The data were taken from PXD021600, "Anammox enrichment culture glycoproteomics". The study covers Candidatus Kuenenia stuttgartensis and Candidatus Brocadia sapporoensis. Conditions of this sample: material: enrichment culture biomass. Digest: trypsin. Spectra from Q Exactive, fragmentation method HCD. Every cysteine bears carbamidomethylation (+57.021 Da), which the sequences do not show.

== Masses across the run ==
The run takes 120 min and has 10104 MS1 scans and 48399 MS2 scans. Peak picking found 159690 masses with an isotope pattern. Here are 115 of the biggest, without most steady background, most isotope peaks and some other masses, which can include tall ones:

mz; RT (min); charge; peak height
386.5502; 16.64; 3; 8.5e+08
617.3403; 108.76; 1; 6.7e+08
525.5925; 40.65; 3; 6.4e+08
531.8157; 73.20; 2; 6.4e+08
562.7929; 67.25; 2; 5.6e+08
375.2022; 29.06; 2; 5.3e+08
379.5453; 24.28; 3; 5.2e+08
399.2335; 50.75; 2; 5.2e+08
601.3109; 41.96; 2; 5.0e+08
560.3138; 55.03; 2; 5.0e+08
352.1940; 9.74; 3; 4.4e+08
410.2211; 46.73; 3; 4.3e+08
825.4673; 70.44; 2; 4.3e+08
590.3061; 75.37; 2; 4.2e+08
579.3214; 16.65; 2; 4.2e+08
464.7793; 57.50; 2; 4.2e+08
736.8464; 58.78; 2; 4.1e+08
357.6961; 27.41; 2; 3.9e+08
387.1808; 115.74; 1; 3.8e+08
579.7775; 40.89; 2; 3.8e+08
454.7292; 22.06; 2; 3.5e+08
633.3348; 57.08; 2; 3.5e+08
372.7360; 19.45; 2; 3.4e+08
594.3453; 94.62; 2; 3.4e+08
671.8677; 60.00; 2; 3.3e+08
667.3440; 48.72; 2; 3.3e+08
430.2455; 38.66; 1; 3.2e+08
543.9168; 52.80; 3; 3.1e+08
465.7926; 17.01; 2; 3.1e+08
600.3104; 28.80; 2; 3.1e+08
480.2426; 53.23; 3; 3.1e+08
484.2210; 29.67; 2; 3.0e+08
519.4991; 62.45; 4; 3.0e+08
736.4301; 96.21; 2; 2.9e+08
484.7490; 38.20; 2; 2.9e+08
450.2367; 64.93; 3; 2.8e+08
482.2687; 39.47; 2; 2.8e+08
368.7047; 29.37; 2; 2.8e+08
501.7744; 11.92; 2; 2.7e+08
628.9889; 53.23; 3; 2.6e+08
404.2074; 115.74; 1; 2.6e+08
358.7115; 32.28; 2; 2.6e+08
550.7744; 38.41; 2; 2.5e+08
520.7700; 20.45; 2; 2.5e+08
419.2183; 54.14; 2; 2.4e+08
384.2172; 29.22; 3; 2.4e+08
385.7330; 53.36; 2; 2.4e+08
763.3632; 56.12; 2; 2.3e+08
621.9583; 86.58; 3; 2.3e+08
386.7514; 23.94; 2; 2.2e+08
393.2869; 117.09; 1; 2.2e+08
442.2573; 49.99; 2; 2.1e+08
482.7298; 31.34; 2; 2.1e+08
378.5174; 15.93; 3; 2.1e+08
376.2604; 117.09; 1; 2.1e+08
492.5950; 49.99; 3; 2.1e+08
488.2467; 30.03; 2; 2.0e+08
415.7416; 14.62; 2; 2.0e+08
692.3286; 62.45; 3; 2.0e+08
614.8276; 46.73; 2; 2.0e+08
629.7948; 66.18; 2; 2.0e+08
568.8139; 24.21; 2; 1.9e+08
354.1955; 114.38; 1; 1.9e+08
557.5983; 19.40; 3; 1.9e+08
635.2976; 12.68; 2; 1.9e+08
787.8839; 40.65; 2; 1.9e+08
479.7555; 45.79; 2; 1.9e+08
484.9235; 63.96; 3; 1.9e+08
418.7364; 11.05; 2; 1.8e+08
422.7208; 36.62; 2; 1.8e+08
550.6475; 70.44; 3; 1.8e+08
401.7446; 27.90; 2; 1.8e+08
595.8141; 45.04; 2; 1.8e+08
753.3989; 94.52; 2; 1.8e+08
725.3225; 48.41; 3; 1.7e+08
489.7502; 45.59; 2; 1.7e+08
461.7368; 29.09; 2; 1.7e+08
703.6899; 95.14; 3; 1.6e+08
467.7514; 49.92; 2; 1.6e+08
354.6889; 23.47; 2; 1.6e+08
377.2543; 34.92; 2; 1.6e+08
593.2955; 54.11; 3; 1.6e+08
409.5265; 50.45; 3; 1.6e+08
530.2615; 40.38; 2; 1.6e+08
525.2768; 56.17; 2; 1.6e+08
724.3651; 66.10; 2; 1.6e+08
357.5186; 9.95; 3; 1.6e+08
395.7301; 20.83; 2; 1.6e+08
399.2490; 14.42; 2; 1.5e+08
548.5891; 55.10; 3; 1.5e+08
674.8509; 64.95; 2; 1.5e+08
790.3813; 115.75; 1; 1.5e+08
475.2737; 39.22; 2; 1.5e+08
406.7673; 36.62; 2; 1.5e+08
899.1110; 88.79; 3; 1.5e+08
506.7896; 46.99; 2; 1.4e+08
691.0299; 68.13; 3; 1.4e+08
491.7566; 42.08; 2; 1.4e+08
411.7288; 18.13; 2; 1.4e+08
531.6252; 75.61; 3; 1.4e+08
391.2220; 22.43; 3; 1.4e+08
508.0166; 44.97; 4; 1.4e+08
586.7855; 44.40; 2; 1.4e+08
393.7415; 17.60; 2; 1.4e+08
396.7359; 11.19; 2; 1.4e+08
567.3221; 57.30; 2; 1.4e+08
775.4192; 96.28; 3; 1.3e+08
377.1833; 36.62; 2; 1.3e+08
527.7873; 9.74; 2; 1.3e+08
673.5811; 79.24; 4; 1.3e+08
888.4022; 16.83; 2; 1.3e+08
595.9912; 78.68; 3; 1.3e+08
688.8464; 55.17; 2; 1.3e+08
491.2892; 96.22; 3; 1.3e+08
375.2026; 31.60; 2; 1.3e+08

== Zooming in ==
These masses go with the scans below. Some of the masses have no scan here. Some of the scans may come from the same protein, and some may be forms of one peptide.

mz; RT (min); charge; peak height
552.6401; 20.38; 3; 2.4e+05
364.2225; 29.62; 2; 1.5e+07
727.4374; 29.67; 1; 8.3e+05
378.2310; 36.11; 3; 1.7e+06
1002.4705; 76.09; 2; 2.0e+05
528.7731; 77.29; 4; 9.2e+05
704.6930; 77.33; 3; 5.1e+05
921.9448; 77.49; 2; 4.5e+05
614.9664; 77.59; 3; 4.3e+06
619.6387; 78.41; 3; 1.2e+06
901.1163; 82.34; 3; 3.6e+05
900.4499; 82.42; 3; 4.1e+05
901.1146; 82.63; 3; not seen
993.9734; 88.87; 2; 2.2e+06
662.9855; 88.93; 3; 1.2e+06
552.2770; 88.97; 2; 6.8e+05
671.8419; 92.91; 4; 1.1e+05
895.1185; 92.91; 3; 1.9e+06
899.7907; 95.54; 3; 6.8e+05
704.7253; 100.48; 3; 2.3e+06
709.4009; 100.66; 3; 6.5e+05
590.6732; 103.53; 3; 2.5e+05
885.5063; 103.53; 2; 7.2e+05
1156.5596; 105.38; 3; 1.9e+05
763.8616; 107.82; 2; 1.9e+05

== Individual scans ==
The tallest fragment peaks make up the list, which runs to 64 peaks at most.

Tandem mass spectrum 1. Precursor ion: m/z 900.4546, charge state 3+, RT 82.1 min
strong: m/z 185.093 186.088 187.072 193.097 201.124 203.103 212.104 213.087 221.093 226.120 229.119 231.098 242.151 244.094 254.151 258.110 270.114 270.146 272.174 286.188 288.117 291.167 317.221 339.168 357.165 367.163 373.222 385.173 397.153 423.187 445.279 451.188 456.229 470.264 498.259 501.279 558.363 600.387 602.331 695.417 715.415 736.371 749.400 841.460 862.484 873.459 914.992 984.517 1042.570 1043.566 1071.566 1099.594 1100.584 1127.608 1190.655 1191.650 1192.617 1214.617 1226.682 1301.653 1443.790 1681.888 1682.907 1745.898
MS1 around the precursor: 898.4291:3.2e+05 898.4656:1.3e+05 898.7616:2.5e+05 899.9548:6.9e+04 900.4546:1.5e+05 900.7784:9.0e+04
Interpreted peaks: 600.387 is y(5), 715.415 is y(6), 1745.898 is y(15), 873.459 is y(15)^2, 231.098 is b(2), 288.117 is b(3), 451.188 is b(4), 1071.566 is y(9)-NH3, 841.460 is y(15)-CH4SO^2, 213.087 is b(2)-H2O, 203.103 is a(2), 423.187 is a(4)
Top hit: TEGYVGAEFPQM[Oxidation]VVSMNKDNVIVR
How sure: 55%
Other possibilities: TEGYVGAEFPQMVVSM[Oxidation]NKDNVIVR - 35%
Localization is not certain.

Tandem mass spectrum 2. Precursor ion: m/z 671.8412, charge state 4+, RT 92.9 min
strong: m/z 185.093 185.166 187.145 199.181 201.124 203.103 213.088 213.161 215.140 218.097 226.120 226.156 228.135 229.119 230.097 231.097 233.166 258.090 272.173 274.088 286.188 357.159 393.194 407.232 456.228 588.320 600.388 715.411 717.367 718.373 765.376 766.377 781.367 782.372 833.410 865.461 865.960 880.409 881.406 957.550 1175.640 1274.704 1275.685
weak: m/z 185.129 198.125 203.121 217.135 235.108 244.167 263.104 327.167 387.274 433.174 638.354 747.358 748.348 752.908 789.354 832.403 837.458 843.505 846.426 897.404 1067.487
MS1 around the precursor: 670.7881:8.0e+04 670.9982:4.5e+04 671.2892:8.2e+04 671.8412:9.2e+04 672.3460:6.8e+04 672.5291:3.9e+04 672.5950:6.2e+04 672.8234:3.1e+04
Interpreted peaks: 387.274 is y(3), 600.388 is y(5), 715.411 is y(6), 843.505 is y(7), 957.550 is y(8), 1175.640 is y(10), 588.320 is y(10)^2, 1274.704 is y(11), 752.908 is y(13)^2, 865.461 is y(15)^2, 231.097 is b(2), 213.088 is b(2)-H2O, 433.174 is b(4)-H2O, 789.354 is b(8)-H2O, 203.103 is a(2), 865.960 is y(15)^2 13C
Top hit: TEGYVGAEFPQMVVSMNKDNVIVR via the M+1 peak
How sure: 90%

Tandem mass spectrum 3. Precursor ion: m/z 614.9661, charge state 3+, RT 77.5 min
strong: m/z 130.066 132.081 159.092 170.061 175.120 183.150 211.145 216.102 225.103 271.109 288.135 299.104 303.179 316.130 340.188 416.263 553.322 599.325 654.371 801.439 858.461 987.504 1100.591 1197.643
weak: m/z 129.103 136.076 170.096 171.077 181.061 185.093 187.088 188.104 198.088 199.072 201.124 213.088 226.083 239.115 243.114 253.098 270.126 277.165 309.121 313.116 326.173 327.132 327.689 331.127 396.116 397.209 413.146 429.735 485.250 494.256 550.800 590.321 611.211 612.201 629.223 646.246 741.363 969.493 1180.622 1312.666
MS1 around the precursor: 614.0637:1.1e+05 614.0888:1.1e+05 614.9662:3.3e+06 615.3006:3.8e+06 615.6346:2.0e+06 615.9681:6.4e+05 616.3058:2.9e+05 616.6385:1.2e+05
Interpreted peaks: 175.120 is y(1), 303.179 is y(2), 416.263 is y(3), 553.322 is y(4), 277.165 is y(4)^2, 654.371 is y(5), 327.689 is y(5)^2, 801.439 is y(6), 858.461 is y(7), 429.735 is y(7)^2, 987.504 is y(8), 494.256 is y(8)^2, 1100.591 is y(9), 550.800 is y(9)^2, 1197.643 is y(10), 599.325 is y(10)^2, 1312.666 is y(11), 316.130 is b(2), 646.246 is b(5), 969.493 is y(8)-H2O, 485.250 is y(8)-H2O^2, 1180.622 is y(10)-NH3, 590.321 is y(10)-H2O^2, 413.146 is b(3)-NH3, 629.223 is b(5)-NH3, 288.135 is a(2), 183.150 is int. PL-CO, 185.093 is int. DP-CO, 211.145 is int. PL, 213.088 is int. DP, 239.115 is int. TH, 313.116 is int. NTD-H2O, 326.173 is int. DPL, 331.127 is int. NTD, 340.188 is int. PLE, 397.209 is int. PLEG, 159.092 is Imm-W
Top hit: WENTDPLEGFTHIQR
How sure: 99%

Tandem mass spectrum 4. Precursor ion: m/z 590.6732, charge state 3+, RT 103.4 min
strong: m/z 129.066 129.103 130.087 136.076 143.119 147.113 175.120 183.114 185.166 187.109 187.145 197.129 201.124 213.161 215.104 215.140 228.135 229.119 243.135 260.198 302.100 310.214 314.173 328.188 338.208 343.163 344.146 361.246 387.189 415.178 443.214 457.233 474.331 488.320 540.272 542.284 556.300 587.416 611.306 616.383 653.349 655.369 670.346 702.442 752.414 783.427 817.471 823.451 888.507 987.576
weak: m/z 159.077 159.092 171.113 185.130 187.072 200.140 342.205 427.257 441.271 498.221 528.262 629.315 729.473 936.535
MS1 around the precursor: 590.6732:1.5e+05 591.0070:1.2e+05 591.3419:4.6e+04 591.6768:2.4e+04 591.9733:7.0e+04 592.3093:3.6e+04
Interpreted peaks: 147.113 is y(1), 260.198 is y(2), 361.246 is y(3), 474.331 is y(4), 587.416 is y(5), 702.442 is y(6), 817.471 is y(7), 888.507 is y(8), 987.576 is y(9), 213.161 is b(2), 328.188 is b(3), 441.271 is b(4), 556.300 is b(5), 655.369 is b(6), 783.427 is b(7), 129.103 is y(1)-H2O, 130.087 is y(1)-NH3, 185.166 is a(2), 143.119 is int. VA-CO, 159.077 is int. AD-CO, 171.113 is int. VA, 187.072 is int. AD, 187.109 is int. DV-CO, 187.145 is int. LT-CO, 197.129 is int. LT-H2O, 200.140 is int. VQ-CO, 201.124 is int. ID-CO, 215.104 is int. DV, 215.140 is int. LT, 228.135 is int. VQ, 229.119 is int. ID, 302.100 is int. ADD, 342.205 is int. IDL, 343.163 is int. DVQ, 344.146 is int. DLD, 443.214 is int. DLDV, 457.233 is int. IDLD
Top hit: VIDLDVQVADDILTIK
How sure: 99%

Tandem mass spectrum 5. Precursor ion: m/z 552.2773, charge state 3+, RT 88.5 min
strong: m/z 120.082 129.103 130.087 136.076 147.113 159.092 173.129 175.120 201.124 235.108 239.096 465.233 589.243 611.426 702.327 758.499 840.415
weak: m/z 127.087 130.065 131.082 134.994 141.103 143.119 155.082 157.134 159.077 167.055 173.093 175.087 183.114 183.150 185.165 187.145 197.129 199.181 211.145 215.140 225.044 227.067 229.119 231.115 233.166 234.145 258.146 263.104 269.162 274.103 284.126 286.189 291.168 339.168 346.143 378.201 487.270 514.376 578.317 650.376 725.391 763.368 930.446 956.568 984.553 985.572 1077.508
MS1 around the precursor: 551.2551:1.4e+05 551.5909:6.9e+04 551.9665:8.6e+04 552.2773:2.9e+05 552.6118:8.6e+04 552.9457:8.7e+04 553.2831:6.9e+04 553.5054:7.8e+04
Interpreted peaks: 147.113 is y(1), 234.145 is y(2), 291.168 is y(3), 378.201 is y(4), 465.233 is y(5), 578.317 is y(6), 725.391 is y(7), 840.415 is y(8), 589.243 is b(5), 702.327 is b(6), 930.446 is b(8), 1077.508 is b(9), 129.103 is y(1)-H2O, 130.087 is y(1)-NH3, 173.129 is int. LS-CO, 183.114 is int. LS-H2O, 201.124 is int. LS, 229.119 is int. DL, 235.108 is int. DF-CO, 263.104 is int. DF, 120.082 is Imm-F
Top hit: REMGDLIDFLSSGSK
How sure: 99%

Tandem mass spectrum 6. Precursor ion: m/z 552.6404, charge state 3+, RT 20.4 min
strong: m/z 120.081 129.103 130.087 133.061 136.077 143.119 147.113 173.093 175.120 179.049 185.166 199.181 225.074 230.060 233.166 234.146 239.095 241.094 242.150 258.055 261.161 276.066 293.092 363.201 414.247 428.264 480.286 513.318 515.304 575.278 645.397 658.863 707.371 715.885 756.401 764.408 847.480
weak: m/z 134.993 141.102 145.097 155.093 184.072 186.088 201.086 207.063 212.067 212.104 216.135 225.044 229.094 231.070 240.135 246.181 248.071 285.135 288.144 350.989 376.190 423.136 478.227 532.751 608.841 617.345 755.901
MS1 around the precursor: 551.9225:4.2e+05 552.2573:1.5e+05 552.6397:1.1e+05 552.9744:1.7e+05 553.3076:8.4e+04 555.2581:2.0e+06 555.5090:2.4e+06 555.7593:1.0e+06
Interpreted peaks: 175.120 is y(1), 515.304 is y(8)^2, 658.863 is y(11)^2, 715.885 is y(12)^2, 764.408 is y(13)^2, 707.371 is y(12)-NH3^2, 755.901 is y(13)-NH3^2, 136.077 is Imm-Y, 756.401 is y(13)-NH3^2 13C
Top hit: KPNTGEGHITYLR[Methyl]R
How sure: 35%

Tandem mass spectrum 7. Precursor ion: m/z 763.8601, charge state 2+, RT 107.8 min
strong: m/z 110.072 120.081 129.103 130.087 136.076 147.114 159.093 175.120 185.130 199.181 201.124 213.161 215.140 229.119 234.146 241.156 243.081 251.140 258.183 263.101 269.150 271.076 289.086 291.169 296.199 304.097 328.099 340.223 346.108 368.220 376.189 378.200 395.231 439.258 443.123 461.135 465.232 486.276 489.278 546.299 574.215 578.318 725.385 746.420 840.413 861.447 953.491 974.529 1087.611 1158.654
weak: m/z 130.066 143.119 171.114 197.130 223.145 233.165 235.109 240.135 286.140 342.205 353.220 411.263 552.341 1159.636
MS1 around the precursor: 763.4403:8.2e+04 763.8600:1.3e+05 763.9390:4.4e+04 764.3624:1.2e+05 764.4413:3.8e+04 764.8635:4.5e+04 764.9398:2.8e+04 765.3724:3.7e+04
Against scan 5, this peptide measures about 128.10 Da lighter. Recurring here: that scan's y(1), y(2), y(3), y(4), y(5), y(6), y(7) and y(8). Moved by the same mass: scan 5's b(5) to 461.135 (b(4) here), b(6) to 574.215 (b(5) here).
Interpreted peaks: 147.114 is y(1), 234.146 is y(2), 291.169 is y(3), 378.200 is y(4), 465.232 is y(5), 578.318 is y(6), 725.385 is y(7), 840.413 is y(8), 953.491 is y(9), 289.086 is b(2), 346.108 is b(3), 461.135 is b(4), 574.215 is b(5), 129.103 is y(1)-H2O, 130.087 is y(1)-NH3, 271.076 is b(2)-H2O, 328.099 is b(3)-H2O, 443.123 is b(4)-H2O, 201.124 is int. LS, 229.119 is int. DL, 235.109 is int. DF-CO, 263.101 is int. DF, 286.140 is int. GDL, 304.097 is int. MGD, 342.205 is int. DLI, 376.189 is int. IDF, 120.081 is Imm-F
Top hit: [Formyl]-EMGDLIDFLSSGSK
How sure: 80%

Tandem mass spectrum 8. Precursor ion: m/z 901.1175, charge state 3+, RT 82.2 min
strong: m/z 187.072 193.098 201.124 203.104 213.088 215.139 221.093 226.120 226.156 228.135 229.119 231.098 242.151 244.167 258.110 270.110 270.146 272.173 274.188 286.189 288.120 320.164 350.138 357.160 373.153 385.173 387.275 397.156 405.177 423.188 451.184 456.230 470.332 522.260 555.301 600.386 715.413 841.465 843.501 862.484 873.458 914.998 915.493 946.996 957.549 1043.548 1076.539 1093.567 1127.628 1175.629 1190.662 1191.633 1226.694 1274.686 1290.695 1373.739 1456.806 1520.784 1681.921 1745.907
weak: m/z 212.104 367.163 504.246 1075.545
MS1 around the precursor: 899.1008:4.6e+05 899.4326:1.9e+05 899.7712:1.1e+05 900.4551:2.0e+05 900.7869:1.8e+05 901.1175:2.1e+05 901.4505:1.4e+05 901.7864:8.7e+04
Interpreted peaks: 274.188 is y(2), 387.275 is y(3), 600.386 is y(5), 715.413 is y(6), 843.501 is y(7), 957.549 is y(8), 1175.629 is y(10), 1274.686 is y(11), 1520.784 is y(13), 1745.907 is y(15), 873.458 is y(15)^2, 946.996 is y(16)^2, 1075.545 is y(19)^2, 231.098 is b(2), 288.120 is b(3), 451.184 is b(4), 1456.806 is y(13)-CH4SO, 1681.921 is y(15)-CH4SO, 914.998 is y(16)-CH4SO^2, 1043.548 is y(19)-CH4SO^2, 213.088 is b(2)-H2O, 270.110 is b(3)-H2O, 203.104 is a(2), 423.188 is a(4), 228.135 is int. VGA, 258.110 is int. GAE, 320.164 is int. GYV, 350.138 is int. EGY, 373.153 is int. PQM[Oxidation], 405.177 is int. GAEF, 915.493 is y(16)-CH4SO^2 13C
Top hit: TEGYVGAEFPQM[Oxidation]VVSMNKDNVIVR via the M+2 peak
How sure: 80%
Other possibilities: TEGYVGAEFPQMVVSM[Oxidation]NKDNVIVR via the M+2 peak - 15%
Localization is not certain.

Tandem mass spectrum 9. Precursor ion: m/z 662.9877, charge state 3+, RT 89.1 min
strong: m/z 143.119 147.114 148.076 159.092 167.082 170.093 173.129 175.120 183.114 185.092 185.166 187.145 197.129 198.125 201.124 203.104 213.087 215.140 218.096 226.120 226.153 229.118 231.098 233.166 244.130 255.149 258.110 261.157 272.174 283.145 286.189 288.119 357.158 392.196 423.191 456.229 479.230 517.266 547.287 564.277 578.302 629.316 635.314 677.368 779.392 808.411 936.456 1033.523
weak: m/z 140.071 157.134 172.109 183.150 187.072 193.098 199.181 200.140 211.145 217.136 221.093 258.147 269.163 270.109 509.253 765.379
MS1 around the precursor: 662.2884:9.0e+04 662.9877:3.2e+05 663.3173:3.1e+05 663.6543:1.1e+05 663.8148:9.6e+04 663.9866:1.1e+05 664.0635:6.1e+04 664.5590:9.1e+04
Interpreted peaks: 147.114 is y(1), 261.157 is y(2), 392.196 is y(3), 479.230 is y(4), 578.302 is y(5), 677.368 is y(6), 808.411 is y(7), 936.456 is y(8), 1033.523 is y(9), 517.266 is y(9)^2, 231.098 is b(2), 288.119 is b(3), 244.130 is y(2)-NH3, 213.087 is b(2)-H2O, 270.109 is b(3)-H2O, 203.104 is a(2), 258.110 is int. GAE, 357.158 is int. PQM, 456.229 is int. PQMV
Top hit: TEGYVGAEFPQMVVSMNK
How sure: 99%

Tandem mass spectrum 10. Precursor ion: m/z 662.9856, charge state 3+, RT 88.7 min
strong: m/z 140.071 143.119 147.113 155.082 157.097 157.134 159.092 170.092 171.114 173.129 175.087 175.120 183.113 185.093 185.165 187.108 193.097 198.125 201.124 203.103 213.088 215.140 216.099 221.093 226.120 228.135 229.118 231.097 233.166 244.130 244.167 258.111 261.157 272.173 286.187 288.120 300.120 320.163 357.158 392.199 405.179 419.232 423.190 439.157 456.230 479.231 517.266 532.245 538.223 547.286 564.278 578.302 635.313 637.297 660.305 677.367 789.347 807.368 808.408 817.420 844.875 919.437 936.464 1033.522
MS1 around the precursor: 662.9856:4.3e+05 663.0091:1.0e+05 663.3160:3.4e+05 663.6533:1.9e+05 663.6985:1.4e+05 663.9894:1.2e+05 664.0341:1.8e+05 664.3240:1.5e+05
The same precursor as scan 9 and at about the same time. Recurring here: scan 9's y(3), y(4), y(5), y(6), y(7), y(8), y(9) and y(9)^2.
Interpreted peaks: 147.113 is y(1), 261.157 is y(2), 392.199 is y(3), 479.231 is y(4), 578.302 is y(5), 677.367 is y(6), 808.408 is y(7), 936.464 is y(8), 1033.522 is y(9), 517.266 is y(9)^2, 231.097 is b(2), 288.120 is b(3), 244.130 is y(2)-NH3, 919.437 is y(8)-NH3, 213.088 is b(2)-H2O, 532.245 is b(5)-H2O, 660.305 is b(7)-H2O, 789.347 is b(8)-H2O, 203.103 is a(2), 228.135 is int. VGA, 258.111 is int. GAE, 320.163 is int. GYV, 357.158 is int. PQM, 405.179 is int. GAEF, 456.230 is int. PQMV
Top hit: TEGYVGAEFPQMVVSMNK
How sure: 99%

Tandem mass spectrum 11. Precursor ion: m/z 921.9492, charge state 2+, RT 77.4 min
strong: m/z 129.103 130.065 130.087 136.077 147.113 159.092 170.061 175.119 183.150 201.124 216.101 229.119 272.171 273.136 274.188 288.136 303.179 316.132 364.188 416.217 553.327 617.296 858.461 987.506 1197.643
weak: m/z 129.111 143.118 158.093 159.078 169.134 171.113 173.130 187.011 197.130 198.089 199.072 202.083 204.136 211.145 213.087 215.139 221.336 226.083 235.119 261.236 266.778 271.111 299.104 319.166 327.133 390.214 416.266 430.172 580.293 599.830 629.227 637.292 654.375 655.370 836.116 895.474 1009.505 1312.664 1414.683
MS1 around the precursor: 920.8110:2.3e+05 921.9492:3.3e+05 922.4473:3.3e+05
Same neutral mass as scan 3, in a different charge state and at about the same time. The peaks in common include scan 3's y(2), y(3), y(4), y(5), y(7), y(8), y(10) and y(11).
Interpreted peaks: 175.119 is y(1), 303.179 is y(2), 416.266 is y(3), 553.327 is y(4), 654.375 is y(5), 858.461 is y(7), 987.506 is y(8), 1197.643 is y(10), 1312.664 is y(11), 316.132 is b(2), 430.172 is b(3), 158.093 is y(1)-NH3, 629.227 is b(5)-NH3, 288.136 is a(2), 159.092 is Imm-W
Top hit: WENTDPLEGFTHIQR
How sure: 99%

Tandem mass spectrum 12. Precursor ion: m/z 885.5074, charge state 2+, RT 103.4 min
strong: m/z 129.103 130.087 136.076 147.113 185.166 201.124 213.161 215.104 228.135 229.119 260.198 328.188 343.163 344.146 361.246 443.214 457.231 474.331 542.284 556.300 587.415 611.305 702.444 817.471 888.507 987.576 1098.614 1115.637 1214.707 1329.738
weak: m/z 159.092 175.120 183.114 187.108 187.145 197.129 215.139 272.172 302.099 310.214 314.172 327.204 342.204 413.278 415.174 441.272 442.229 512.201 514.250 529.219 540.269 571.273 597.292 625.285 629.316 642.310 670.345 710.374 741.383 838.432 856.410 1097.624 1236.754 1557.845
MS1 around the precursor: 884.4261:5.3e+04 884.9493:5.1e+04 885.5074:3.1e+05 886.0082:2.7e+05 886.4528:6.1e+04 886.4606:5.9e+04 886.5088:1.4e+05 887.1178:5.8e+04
Same neutral mass as scan 4, at another charge and at about the same time. Recurring here: scan 4's y(2), y(3), y(4), y(5), y(6), y(7), y(8) and y(9).
Interpreted peaks: 147.113 is y(1), 260.198 is y(2), 361.246 is y(3), 474.331 is y(4), 587.415 is y(5), 702.444 is y(6), 817.471 is y(7), 888.507 is y(8), 987.576 is y(9), 1115.637 is y(10), 1214.707 is y(11), 1329.738 is y(12), 1557.845 is y(14), 213.161 is b(2), 328.188 is b(3), 441.272 is b(4), 556.300 is b(5), 129.103 is y(1)-H2O, 130.087 is y(1)-NH3, 1097.624 is y(10)-H2O, 1098.614 is y(10)-NH3, 185.166 is a(2), 413.278 is a(4), 187.108 is int. DV-CO, 187.145 is int. LT-CO, 197.129 is int. LT-H2O, 201.124 is int. ID-CO, 215.104 is int. DV, 215.139 is int. LT, 228.135 is int. VQ, 229.119 is int. ID, 302.099 is int. ADD, 327.204 is int. VQV, 342.204 is int. IDL, 343.163 is int. DVQ, 344.146 is int. DLD, 442.229 is int. DVQV, 443.214 is int. DLDV, 457.231 is int. IDLD
Top hit: VIDLDVQVADDILTIK
How sure: 90%

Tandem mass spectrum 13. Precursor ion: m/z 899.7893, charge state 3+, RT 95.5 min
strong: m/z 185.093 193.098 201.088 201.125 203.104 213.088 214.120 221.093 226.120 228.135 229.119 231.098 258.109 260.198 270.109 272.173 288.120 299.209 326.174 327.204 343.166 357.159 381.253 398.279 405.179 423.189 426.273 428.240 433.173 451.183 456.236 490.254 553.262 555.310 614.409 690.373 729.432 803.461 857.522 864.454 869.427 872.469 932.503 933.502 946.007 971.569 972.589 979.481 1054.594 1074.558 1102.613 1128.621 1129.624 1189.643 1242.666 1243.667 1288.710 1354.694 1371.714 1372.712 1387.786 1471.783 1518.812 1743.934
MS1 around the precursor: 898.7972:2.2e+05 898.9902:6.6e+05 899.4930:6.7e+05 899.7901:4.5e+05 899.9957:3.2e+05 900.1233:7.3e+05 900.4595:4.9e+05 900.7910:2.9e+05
Against scan 9, this peptide measures about 710.40 Da heavier. The peaks in common include that scan's b(2) and b(3). Shifted by that mass: scan 9's y(1) to 857.522 (y(7) here), y(2) to 971.569 (y(8) here), y(3) to 1102.613 (y(9) here), y(4) to 1189.643 (y(10) here), y(5) to 1288.710 (y(11) here).
Interpreted peaks: 614.409 is y(5), 729.432 is y(6), 857.522 is y(7), 971.569 is y(8), 1102.613 is y(9), 1189.643 is y(10), 1288.710 is y(11), 1387.786 is y(12), 1518.812 is y(13), 1743.934 is y(15), 872.469 is y(15)^2, 946.007 is y(16)^2, 1074.558 is y(19)^2, 231.098 is b(2), 288.120 is b(3), 451.183 is b(4), 213.088 is b(2)-H2O, 270.109 is b(3)-H2O, 433.173 is b(4)-H2O, 203.104 is a(2), 423.189 is a(4), 228.135 is int. VGA, 258.109 is int. GAE, 327.204 is int. NVI, 357.159 is int. PQM, 405.179 is int. GAEF, 426.273 is int. NVIV
Top hit: TEGYVGAEFPQMVVSMNKDNVIVR[Methyl]
How sure: 65%
Other possibilities: TEGYVGAEFPQMVVSMNKD[Methyl]NVIVR - 15%
Localization is not certain.

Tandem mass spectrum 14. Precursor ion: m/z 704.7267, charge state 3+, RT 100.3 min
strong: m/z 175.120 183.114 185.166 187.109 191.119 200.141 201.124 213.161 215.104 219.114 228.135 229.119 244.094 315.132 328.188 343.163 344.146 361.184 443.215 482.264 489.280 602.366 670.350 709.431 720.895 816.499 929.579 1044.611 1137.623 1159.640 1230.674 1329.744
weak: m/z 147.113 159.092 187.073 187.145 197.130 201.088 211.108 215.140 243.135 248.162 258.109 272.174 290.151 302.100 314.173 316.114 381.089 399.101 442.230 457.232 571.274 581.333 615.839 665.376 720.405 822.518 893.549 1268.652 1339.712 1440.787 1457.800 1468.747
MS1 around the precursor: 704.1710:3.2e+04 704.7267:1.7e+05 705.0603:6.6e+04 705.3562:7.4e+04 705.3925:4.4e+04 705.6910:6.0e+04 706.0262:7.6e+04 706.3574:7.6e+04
Compared with scan 12, this peptide measures about 342.16 Da heavier. Recurring here: that scan's b(2) and b(3). Shifted by that mass: that scan's y(1) to 489.280 (y(4) here), y(2) to 602.366 (y(5) here), y(4) to 816.499 (y(7) here), y(5) to 929.579 (y(8) here), y(6) to 1044.611 (y(9) here).
Interpreted peaks: 175.120 is y(1), 361.184 is y(3), 489.280 is y(4), 602.366 is y(5), 816.499 is y(7), 929.579 is y(8), 1044.611 is y(9), 1159.640 is y(10), 1230.674 is y(11), 615.839 is y(11)^2, 1329.744 is y(12), 665.376 is y(12)^2, 1457.800 is y(13), 213.161 is b(2), 328.188 is b(3), 1440.787 is y(13)-NH3, 720.405 is y(13)-H2O^2, 720.895 is y(13)-NH3^2, 185.166 is a(2), 187.073 is int. AD, 187.109 is int. DV-CO, 187.145 is int. LT-CO, 197.130 is int. LT-H2O, 200.141 is int. VQ-CO, 201.124 is int. ID-CO, 215.104 is int. DV, 215.140 is int. LT, 228.135 is int. VQ, 229.119 is int. ID, 302.100 is int. ADD, 343.163 is int. DVQ, 344.146 is int. DLD, 442.230 is int. DVQV, 443.215 is int. DLDV, 457.232 is int. IDLD
Top hit: VIDLDVQVADDILTIKGER
How sure: 99%

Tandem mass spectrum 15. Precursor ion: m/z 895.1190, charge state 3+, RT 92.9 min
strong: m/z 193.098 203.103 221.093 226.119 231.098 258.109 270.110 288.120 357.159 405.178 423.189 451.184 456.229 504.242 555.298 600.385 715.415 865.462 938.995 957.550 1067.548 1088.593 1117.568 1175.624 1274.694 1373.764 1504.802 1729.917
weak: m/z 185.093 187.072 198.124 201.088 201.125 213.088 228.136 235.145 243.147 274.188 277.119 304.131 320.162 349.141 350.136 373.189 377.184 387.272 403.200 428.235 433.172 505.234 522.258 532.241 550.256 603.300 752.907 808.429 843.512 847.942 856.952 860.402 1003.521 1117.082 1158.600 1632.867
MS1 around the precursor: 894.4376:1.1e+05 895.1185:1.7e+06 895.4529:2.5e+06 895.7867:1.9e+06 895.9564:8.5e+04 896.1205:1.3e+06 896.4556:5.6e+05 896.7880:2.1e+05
Relative to scan 9, the neutral mass is about 696.39 Da heavier. The peaks in common include that scan's b(2) and b(3). Moved by the same mass: scan 9's y(1) to 843.512 (y(7) here), y(2) to 957.550 (y(8) here), y(3) to 1088.593 (y(9) here), y(4) to 1175.624 (y(10) here), y(5) to 1274.694 (y(11) here).
Interpreted peaks: 274.188 is y(2), 387.272 is y(3), 600.385 is y(5), 715.415 is y(6), 843.512 is y(7), 957.550 is y(8), 1088.593 is y(9), 1175.624 is y(10), 1274.694 is y(11), 1373.764 is y(12), 1504.802 is y(13), 752.907 is y(13)^2, 1632.867 is y(14), 1729.917 is y(15), 865.462 is y(15)^2, 938.995 is y(16)^2, 1003.521 is y(17)^2, 1067.548 is y(19)^2, 1117.082 is y(20)^2, 231.098 is b(2), 288.120 is b(3), 451.184 is b(4), 550.256 is b(5), 1158.600 is y(10)-NH3, 808.429 is y(14)-NH3^2, 856.952 is y(15)-NH3^2, 213.088 is b(2)-H2O, 270.110 is b(3)-H2O, 433.172 is b(4)-H2O, 532.241 is b(5)-H2O, 203.103 is a(2), 423.189 is a(4), 522.258 is a(5), 187.072 is int. EG, 193.098 is int. GY-CO, 198.124 is int. PQ-CO, 201.088 is int. AE, 221.093 is int. GY, 226.119 is int. PQ, 228.136 is int. VGA, 243.147 is int. NK, 258.109 is int. GAE, 277.119 is int. EF, 320.162 is int. GYV, 350.136 is int. EGY, 357.159 is int. PQM, 373.189 is int. FPQ, 377.184 is int. GYVG, 405.178 is int. GAEF, 456.229 is int. PQMV, 555.298 is int. PQMVV
Top hit: TEGYVGAEFPQMVVSMNKDNVIVR
How sure: 99%

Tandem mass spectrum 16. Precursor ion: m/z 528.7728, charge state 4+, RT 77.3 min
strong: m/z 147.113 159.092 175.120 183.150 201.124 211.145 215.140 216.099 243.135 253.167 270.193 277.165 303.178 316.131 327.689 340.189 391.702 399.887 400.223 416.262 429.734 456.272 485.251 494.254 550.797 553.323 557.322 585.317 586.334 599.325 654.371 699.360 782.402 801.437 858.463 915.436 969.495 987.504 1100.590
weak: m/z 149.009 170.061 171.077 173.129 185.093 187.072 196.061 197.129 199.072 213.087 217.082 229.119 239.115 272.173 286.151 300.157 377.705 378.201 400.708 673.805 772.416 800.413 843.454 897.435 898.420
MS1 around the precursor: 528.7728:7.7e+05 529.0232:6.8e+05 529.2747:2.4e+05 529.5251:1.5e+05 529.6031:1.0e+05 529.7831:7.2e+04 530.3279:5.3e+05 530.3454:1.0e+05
Relative to scan 11, this peptide measures about 269.18 Da heavier. The peaks in common include that scan's y(1), y(2), y(3), y(4), y(5), y(7) and y(8). Moved by the same mass: that scan's b(2) to 585.317 (b(4) here), b(3) to 699.360 (b(5) here).
Interpreted peaks: 175.120 is y(1), 303.178 is y(2), 416.262 is y(3), 553.323 is y(4), 277.165 is y(4)^2, 654.371 is y(5), 327.689 is y(5)^2, 801.437 is y(6), 858.463 is y(7), 429.734 is y(7)^2, 987.504 is y(8), 494.254 is y(8)^2, 1100.590 is y(9), 550.797 is y(9)^2, 599.325 is y(10)^2, 399.887 is y(10)^3, 270.193 is b(2), 456.272 is b(3), 585.317 is b(4), 699.360 is b(5), 800.413 is b(6), 400.708 is b(6)^2, 915.436 is b(7), 286.151 is y(2)-NH3, 485.251 is y(8)-H2O^2, 253.167 is b(2)-NH3, 782.402 is b(6)-H2O, 391.702 is b(6)-H2O^2, 557.322 is a(4), 772.416 is a(6), 183.150 is int. PL-CO, 185.093 is int. DP-CO, 187.072 is int. EG, 199.072 is int. TD-H2O, 211.145 is int. PL, 213.087 is int. DP, 215.140 is int. LE-CO, 216.099 is int. NT, 217.082 is int. TD, 239.115 is int. TH, 243.135 is int. LE, 300.157 is int. LEG, 316.131 is int. WE, 340.189 is int. PLE, 159.092 is Imm-W, 400.223 is y(10)^3 13C
Top hit: IRWENTDPLEGFTHIQR
How sure: 99%

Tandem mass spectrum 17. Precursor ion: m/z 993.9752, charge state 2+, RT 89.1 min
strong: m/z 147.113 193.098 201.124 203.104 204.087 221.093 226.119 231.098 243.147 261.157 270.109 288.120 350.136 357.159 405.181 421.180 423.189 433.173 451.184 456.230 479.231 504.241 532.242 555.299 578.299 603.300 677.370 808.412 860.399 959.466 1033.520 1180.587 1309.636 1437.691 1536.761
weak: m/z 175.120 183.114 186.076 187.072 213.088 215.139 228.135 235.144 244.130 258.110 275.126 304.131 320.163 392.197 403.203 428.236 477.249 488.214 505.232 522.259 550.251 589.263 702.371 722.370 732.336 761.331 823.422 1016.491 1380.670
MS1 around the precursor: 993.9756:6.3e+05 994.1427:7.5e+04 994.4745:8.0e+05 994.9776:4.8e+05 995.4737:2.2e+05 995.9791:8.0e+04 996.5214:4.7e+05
The same neutral mass as scan 10, in a different charge state and at about the same time. Recurring here: that scan's y(1), y(2), y(3), y(4), y(5), y(6), y(7) and y(9).
Interpreted peaks: 147.113 is y(1), 261.157 is y(2), 392.197 is y(3), 479.231 is y(4), 578.299 is y(5), 677.370 is y(6), 808.412 is y(7), 1033.520 is y(9), 1180.587 is y(10), 1309.636 is y(11), 1380.670 is y(12), 1437.691 is y(13), 1536.761 is y(14), 231.098 is b(2), 288.120 is b(3), 451.184 is b(4), 550.251 is b(5), 243.147 is y(2)-H2O, 244.130 is y(2)-NH3, 1016.491 is y(9)-NH3, 213.088 is b(2)-H2O, 270.109 is b(3)-H2O, 433.173 is b(4)-H2O, 532.242 is b(5)-H2O, 589.263 is b(6)-H2O, 203.104 is a(2), 423.189 is a(4), 522.259 is a(5), 187.072 is int. EG, 193.098 is int. GY-CO, 221.093 is int. GY, 226.119 is int. PQ, 228.135 is int. VGA, 258.110 is int. GAE, 320.163 is int. GYV, 350.136 is int. EGY, 357.159 is int. PQM, 405.181 is int. GAEF, 456.230 is int. PQMV, 555.299 is int. PQMVV
Top hit: TEGYVGAEFPQMVVSMNK
How sure: 99%

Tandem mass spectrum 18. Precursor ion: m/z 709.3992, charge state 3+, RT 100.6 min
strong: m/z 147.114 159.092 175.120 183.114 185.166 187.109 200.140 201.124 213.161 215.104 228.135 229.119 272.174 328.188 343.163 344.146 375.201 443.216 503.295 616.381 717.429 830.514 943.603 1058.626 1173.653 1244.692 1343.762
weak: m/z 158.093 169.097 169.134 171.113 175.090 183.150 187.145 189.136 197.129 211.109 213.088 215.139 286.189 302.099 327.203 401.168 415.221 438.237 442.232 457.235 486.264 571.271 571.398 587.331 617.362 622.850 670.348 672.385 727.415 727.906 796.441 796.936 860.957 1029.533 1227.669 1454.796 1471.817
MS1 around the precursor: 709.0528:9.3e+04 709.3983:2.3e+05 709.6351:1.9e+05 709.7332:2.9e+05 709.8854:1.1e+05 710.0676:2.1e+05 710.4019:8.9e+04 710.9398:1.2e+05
Against scan 14, the neutral mass is about 14.02 Da heavier. Shared peaks include that scan's b(2), b(3) and y(1). Moved by the same mass: that scan's y(3) to 375.201, y(4) to 503.295, y(5) to 616.381, y(7) to 830.514, y(8) to 943.603.
Interpreted peaks: 175.120 is y(1), 375.201 is y(3), 503.295 is y(4), 616.381 is y(5), 717.429 is y(6), 830.514 is y(7), 943.603 is y(8), 1058.626 is y(9), 1173.653 is y(10), 587.331 is y(10)^2, 1244.692 is y(11), 622.850 is y(11)^2, 1343.762 is y(12), 672.385 is y(12)^2, 1471.817 is y(13), 213.161 is b(2), 328.188 is b(3), 158.093 is y(1)-NH3, 1227.669 is y(11)-NH3, 1454.796 is y(13)-NH3, 727.415 is y(13)-H2O^2, 727.906 is y(13)-NH3^2, 185.166 is a(2), 171.113 is int. VA, 187.109 is int. DV-CO, 187.145 is int. LT-CO, 197.129 is int. LT-H2O, 200.140 is int. VQ-CO, 201.124 is int. ID-CO, 215.104 is int. DV, 215.139 is int. LT, 228.135 is int. VQ, 229.119 is int. ID, 302.099 is int. ADD, 327.203 is int. VQV, 343.163 is int. DVQ, 344.146 is int. DLD, 401.168 is int. VADD, 442.232 is int. DVQV, 443.216 is int. DLDV, 457.235 is int. IDLD
Top hit: VIDLDVQVADDILTIKGE[Methyl]R
How sure: 85%

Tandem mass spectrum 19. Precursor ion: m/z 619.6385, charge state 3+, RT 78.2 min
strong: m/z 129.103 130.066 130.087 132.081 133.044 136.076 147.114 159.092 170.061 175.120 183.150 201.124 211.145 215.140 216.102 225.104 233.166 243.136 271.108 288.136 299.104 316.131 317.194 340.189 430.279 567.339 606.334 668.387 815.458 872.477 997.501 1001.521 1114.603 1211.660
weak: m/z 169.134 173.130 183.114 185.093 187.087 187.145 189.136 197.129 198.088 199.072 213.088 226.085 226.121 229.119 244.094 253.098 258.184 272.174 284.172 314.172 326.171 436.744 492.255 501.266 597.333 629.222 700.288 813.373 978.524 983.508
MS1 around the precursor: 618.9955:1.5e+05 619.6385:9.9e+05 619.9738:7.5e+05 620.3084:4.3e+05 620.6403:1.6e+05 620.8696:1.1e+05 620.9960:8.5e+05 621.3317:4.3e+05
Against scan 11, the neutral mass is about 14.01 Da heavier. The peaks in common include scan 11's b(2). Shifted by that mass: scan 11's y(1) to 189.136, y(2) to 317.194, y(3) to 430.279, y(4) to 567.339, y(5) to 668.387.
Interpreted peaks: 189.136 is y(1), 317.194 is y(2), 430.279 is y(3), 567.339 is y(4), 284.172 is y(4)^2, 668.387 is y(5), 815.458 is y(6), 872.477 is y(7), 436.744 is y(7)^2, 1001.521 is y(8), 501.266 is y(8)^2, 1114.603 is y(9), 1211.660 is y(10), 606.334 is y(10)^2, 316.131 is b(2), 983.508 is y(8)-H2O, 492.255 is y(8)-H2O^2, 597.333 is y(10)-H2O^2, 629.222 is b(5)-NH3, 288.136 is a(2), 183.150 is int. PL-CO, 185.093 is int. DP-CO, 211.145 is int. PL, 213.088 is int. DP, 215.140 is int. LE-CO, 226.085 is int. EN-H2O, 243.136 is int. LE, 244.094 is int. EN, 326.171 is int. DPL, 340.189 is int. PLE, 159.092 is Imm-W
Top hit: WENTDPLEGFTHIQR[Methyl]
How sure: 85%

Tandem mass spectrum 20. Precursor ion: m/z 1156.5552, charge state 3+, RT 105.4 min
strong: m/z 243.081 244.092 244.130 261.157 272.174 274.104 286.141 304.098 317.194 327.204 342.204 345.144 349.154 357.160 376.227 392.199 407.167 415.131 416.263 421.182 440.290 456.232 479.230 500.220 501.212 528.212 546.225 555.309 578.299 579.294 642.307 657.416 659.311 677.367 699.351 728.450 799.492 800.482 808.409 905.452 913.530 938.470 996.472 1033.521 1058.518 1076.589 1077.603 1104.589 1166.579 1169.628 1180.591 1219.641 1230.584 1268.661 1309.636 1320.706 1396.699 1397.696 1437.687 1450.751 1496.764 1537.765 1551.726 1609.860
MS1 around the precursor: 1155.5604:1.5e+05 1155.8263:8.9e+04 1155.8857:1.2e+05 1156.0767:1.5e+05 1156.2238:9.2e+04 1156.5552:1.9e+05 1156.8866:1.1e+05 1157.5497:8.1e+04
Interpreted peaks: 261.157 is y(2), 392.199 is y(3), 479.230 is y(4), 578.299 is y(5), 677.367 is y(6), 808.409 is y(7), 1033.521 is y(9), 1180.591 is y(10), 1309.636 is y(11), 1437.687 is y(13), 546.225 is b(5), 659.311 is b(6), 244.130 is y(2)-NH3, 243.081 is b(2)-H2O, 415.131 is b(4)-H2O, 528.212 is b(5)-H2O, 286.141 is int. GDL, 304.098 is int. MGD, 342.204 is int. DLI, 357.160 is int. PQM, 456.232 is int. PQMV
Top hit: EMGDLIDFLSSGSKTEGYVGAEFPQMVVSMNK via the M+1 peak
How sure: 90%

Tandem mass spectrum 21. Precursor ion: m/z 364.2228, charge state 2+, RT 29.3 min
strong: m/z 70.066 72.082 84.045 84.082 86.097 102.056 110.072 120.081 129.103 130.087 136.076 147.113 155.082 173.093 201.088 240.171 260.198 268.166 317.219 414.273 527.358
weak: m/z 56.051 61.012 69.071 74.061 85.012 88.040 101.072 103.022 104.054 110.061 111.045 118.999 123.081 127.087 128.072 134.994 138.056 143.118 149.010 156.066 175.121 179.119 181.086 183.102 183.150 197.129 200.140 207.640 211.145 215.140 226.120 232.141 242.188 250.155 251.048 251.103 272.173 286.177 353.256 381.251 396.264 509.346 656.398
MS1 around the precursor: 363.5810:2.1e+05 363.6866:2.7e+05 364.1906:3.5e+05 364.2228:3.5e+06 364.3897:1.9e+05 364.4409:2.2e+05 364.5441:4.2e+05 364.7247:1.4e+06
Interpreted peaks: 147.113 is y(1), 260.198 is y(2), 317.219 is y(3), 414.273 is y(4), 207.640 is y(4)^2, 527.358 is y(5), 656.398 is y(6), 201.088 is b(2), 129.103 is y(1)-H2O, 130.087 is y(1)-NH3, 242.188 is y(2)-H2O, 396.264 is y(4)-H2O, 173.093 is a(2), 286.177 is a(3), 127.087 is int. PG-CO, 155.082 is int. PG, 183.150 is int. LP-CO, 211.145 is int. LP, 268.166 is int. LPG, 381.251 is int. LPGI, 70.066 is Imm-P, 84.045 is Imm-E-H2O, 84.082 is Imm-K-NH3, 86.097 is Imm-L/I, 102.056 is Imm-E
Top hit: AELPGIK
How sure: 99%

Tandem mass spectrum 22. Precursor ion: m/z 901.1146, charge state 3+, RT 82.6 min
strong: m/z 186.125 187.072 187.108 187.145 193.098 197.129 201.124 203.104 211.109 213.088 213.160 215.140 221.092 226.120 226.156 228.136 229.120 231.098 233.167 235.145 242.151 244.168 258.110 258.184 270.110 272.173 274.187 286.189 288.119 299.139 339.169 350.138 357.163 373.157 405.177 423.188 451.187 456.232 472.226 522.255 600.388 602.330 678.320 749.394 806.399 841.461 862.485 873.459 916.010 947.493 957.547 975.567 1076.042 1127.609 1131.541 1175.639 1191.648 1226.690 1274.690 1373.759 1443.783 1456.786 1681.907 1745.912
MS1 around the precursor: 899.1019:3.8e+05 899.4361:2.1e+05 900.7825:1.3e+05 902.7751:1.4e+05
Interpreted peaks: 274.187 is y(2), 600.388 is y(5), 957.547 is y(8), 1175.639 is y(10), 1274.690 is y(11), 1373.759 is y(12), 1745.912 is y(15), 873.459 is y(15)^2, 231.098 is b(2), 288.119 is b(3), 451.187 is b(4), 678.320 is b(7), 1681.907 is y(15)-CH4SO, 841.461 is y(15)-CH4SO^2, 213.088 is b(2)-H2O, 270.110 is b(3)-H2O, 203.104 is a(2), 423.188 is a(4), 228.136 is int. VGA, 258.110 is int. GAE, 350.138 is int. EGY, 373.157 is int. PQM[Oxidation], 405.177 is int. GAEF, 472.226 is int. PQM[Oxidation]V
Top hit: TEGYVGAEFPQM[Oxidation]VVSMNKDNVIVR via the M+2 peak
How sure: 90%

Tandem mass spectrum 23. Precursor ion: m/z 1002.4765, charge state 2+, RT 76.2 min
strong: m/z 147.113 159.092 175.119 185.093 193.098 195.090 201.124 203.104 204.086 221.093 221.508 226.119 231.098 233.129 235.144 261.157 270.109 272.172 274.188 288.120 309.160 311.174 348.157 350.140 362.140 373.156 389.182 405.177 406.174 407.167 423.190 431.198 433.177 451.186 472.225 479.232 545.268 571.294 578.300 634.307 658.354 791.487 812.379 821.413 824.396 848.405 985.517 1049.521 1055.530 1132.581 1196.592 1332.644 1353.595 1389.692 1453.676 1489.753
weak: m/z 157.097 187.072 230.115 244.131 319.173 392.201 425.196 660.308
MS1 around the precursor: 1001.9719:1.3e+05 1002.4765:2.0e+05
Interpreted peaks: 147.113 is y(1), 261.157 is y(2), 392.201 is y(3), 479.232 is y(4), 578.300 is y(5), 824.396 is y(7), 1049.521 is y(9), 1196.592 is y(10), 1453.676 is y(13), 231.098 is b(2), 288.120 is b(3), 451.186 is b(4), 244.131 is y(2)-NH3, 985.517 is y(9)-CH4SO, 1132.581 is y(10)-CH4SO, 1389.692 is y(13)-CH4SO, 270.109 is b(3)-H2O, 433.177 is b(4)-H2O, 660.308 is b(7)-H2O, 203.104 is a(2), 423.190 is a(4), 348.157 is int. AEF, 350.140 is int. EGY, 373.156 is int. PQM[Oxidation], 405.177 is int. GAEF, 472.225 is int. PQM[Oxidation]V, 571.294 is int. PQM[Oxidation]VV
Top hit: TEGYVGAEFPQM[Oxidation]VVSMNK via the M+1 peak
How sure: 99%

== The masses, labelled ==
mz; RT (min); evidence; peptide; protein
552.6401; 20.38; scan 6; KPNTGEGHITYLR[Methyl]R (only a guess); hsp, if the peptide is right
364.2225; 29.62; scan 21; AELPGIK; hsp
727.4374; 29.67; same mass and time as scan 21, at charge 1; AELPGIK; hsp
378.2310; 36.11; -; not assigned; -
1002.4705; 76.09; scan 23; TEGYVGAEFPQM[Oxidation]VVSMNK via the M+1 peak; hsp
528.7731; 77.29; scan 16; IRWENTDPLEGFTHIQR; hsp
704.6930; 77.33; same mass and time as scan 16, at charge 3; IRWENTDPLEGFTHIQR; hsp
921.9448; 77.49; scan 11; WENTDPLEGFTHIQR; hsp
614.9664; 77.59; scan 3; WENTDPLEGFTHIQR; hsp
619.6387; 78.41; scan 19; WENTDPLEGFTHIQR[Methyl]; hsp
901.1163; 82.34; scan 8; TEGYVGAEFPQM[Oxidation]VVSMNKDNVIVR via the M+2 peak (site uncertain); hsp
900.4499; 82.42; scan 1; TEGYVGAEFPQM[Oxidation]VVSMNKDNVIVR (site uncertain); hsp
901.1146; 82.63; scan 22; TEGYVGAEFPQM[Oxidation]VVSMNKDNVIVR via the M+2 peak; hsp
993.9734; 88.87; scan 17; TEGYVGAEFPQMVVSMNK; hsp
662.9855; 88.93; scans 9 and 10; TEGYVGAEFPQMVVSMNK; hsp
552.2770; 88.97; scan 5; REMGDLIDFLSSGSK; hsp
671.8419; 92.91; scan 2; TEGYVGAEFPQMVVSMNKDNVIVR via the M+1 peak; hsp
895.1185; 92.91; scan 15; TEGYVGAEFPQMVVSMNKDNVIVR; hsp
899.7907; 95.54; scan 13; TEGYVGAEFPQMVVSMNKDNVIVR[Methyl] (site uncertain); hsp
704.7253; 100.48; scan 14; VIDLDVQVADDILTIKGER; hsp
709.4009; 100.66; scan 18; VIDLDVQVADDILTIKGE[Methyl]R; hsp
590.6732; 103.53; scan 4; VIDLDVQVADDILTIK; hsp
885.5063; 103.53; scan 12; VIDLDVQVADDILTIK; hsp
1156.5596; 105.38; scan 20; EMGDLIDFLSSGSKTEGYVGAEFPQMVVSMNK via the M+1 peak; hsp
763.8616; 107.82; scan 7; [Formyl]-EMGDLIDFLSSGSK (uncertain); hsp, if the peptide is right

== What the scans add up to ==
- Scans 1, 2, 3, 4, 5, 8, 9, 10, 11, 12, 13, 14, 15, 16, 17, 18, 19, 20, 21, 22 and 23: 9 peptides of Similar to small heat shock protein (hsp, Q1PVQ2, Kuenenia stuttgartiensis). These scans cover residues 4-84 of its 149 residues. Scans 6 and 7 may belong here too.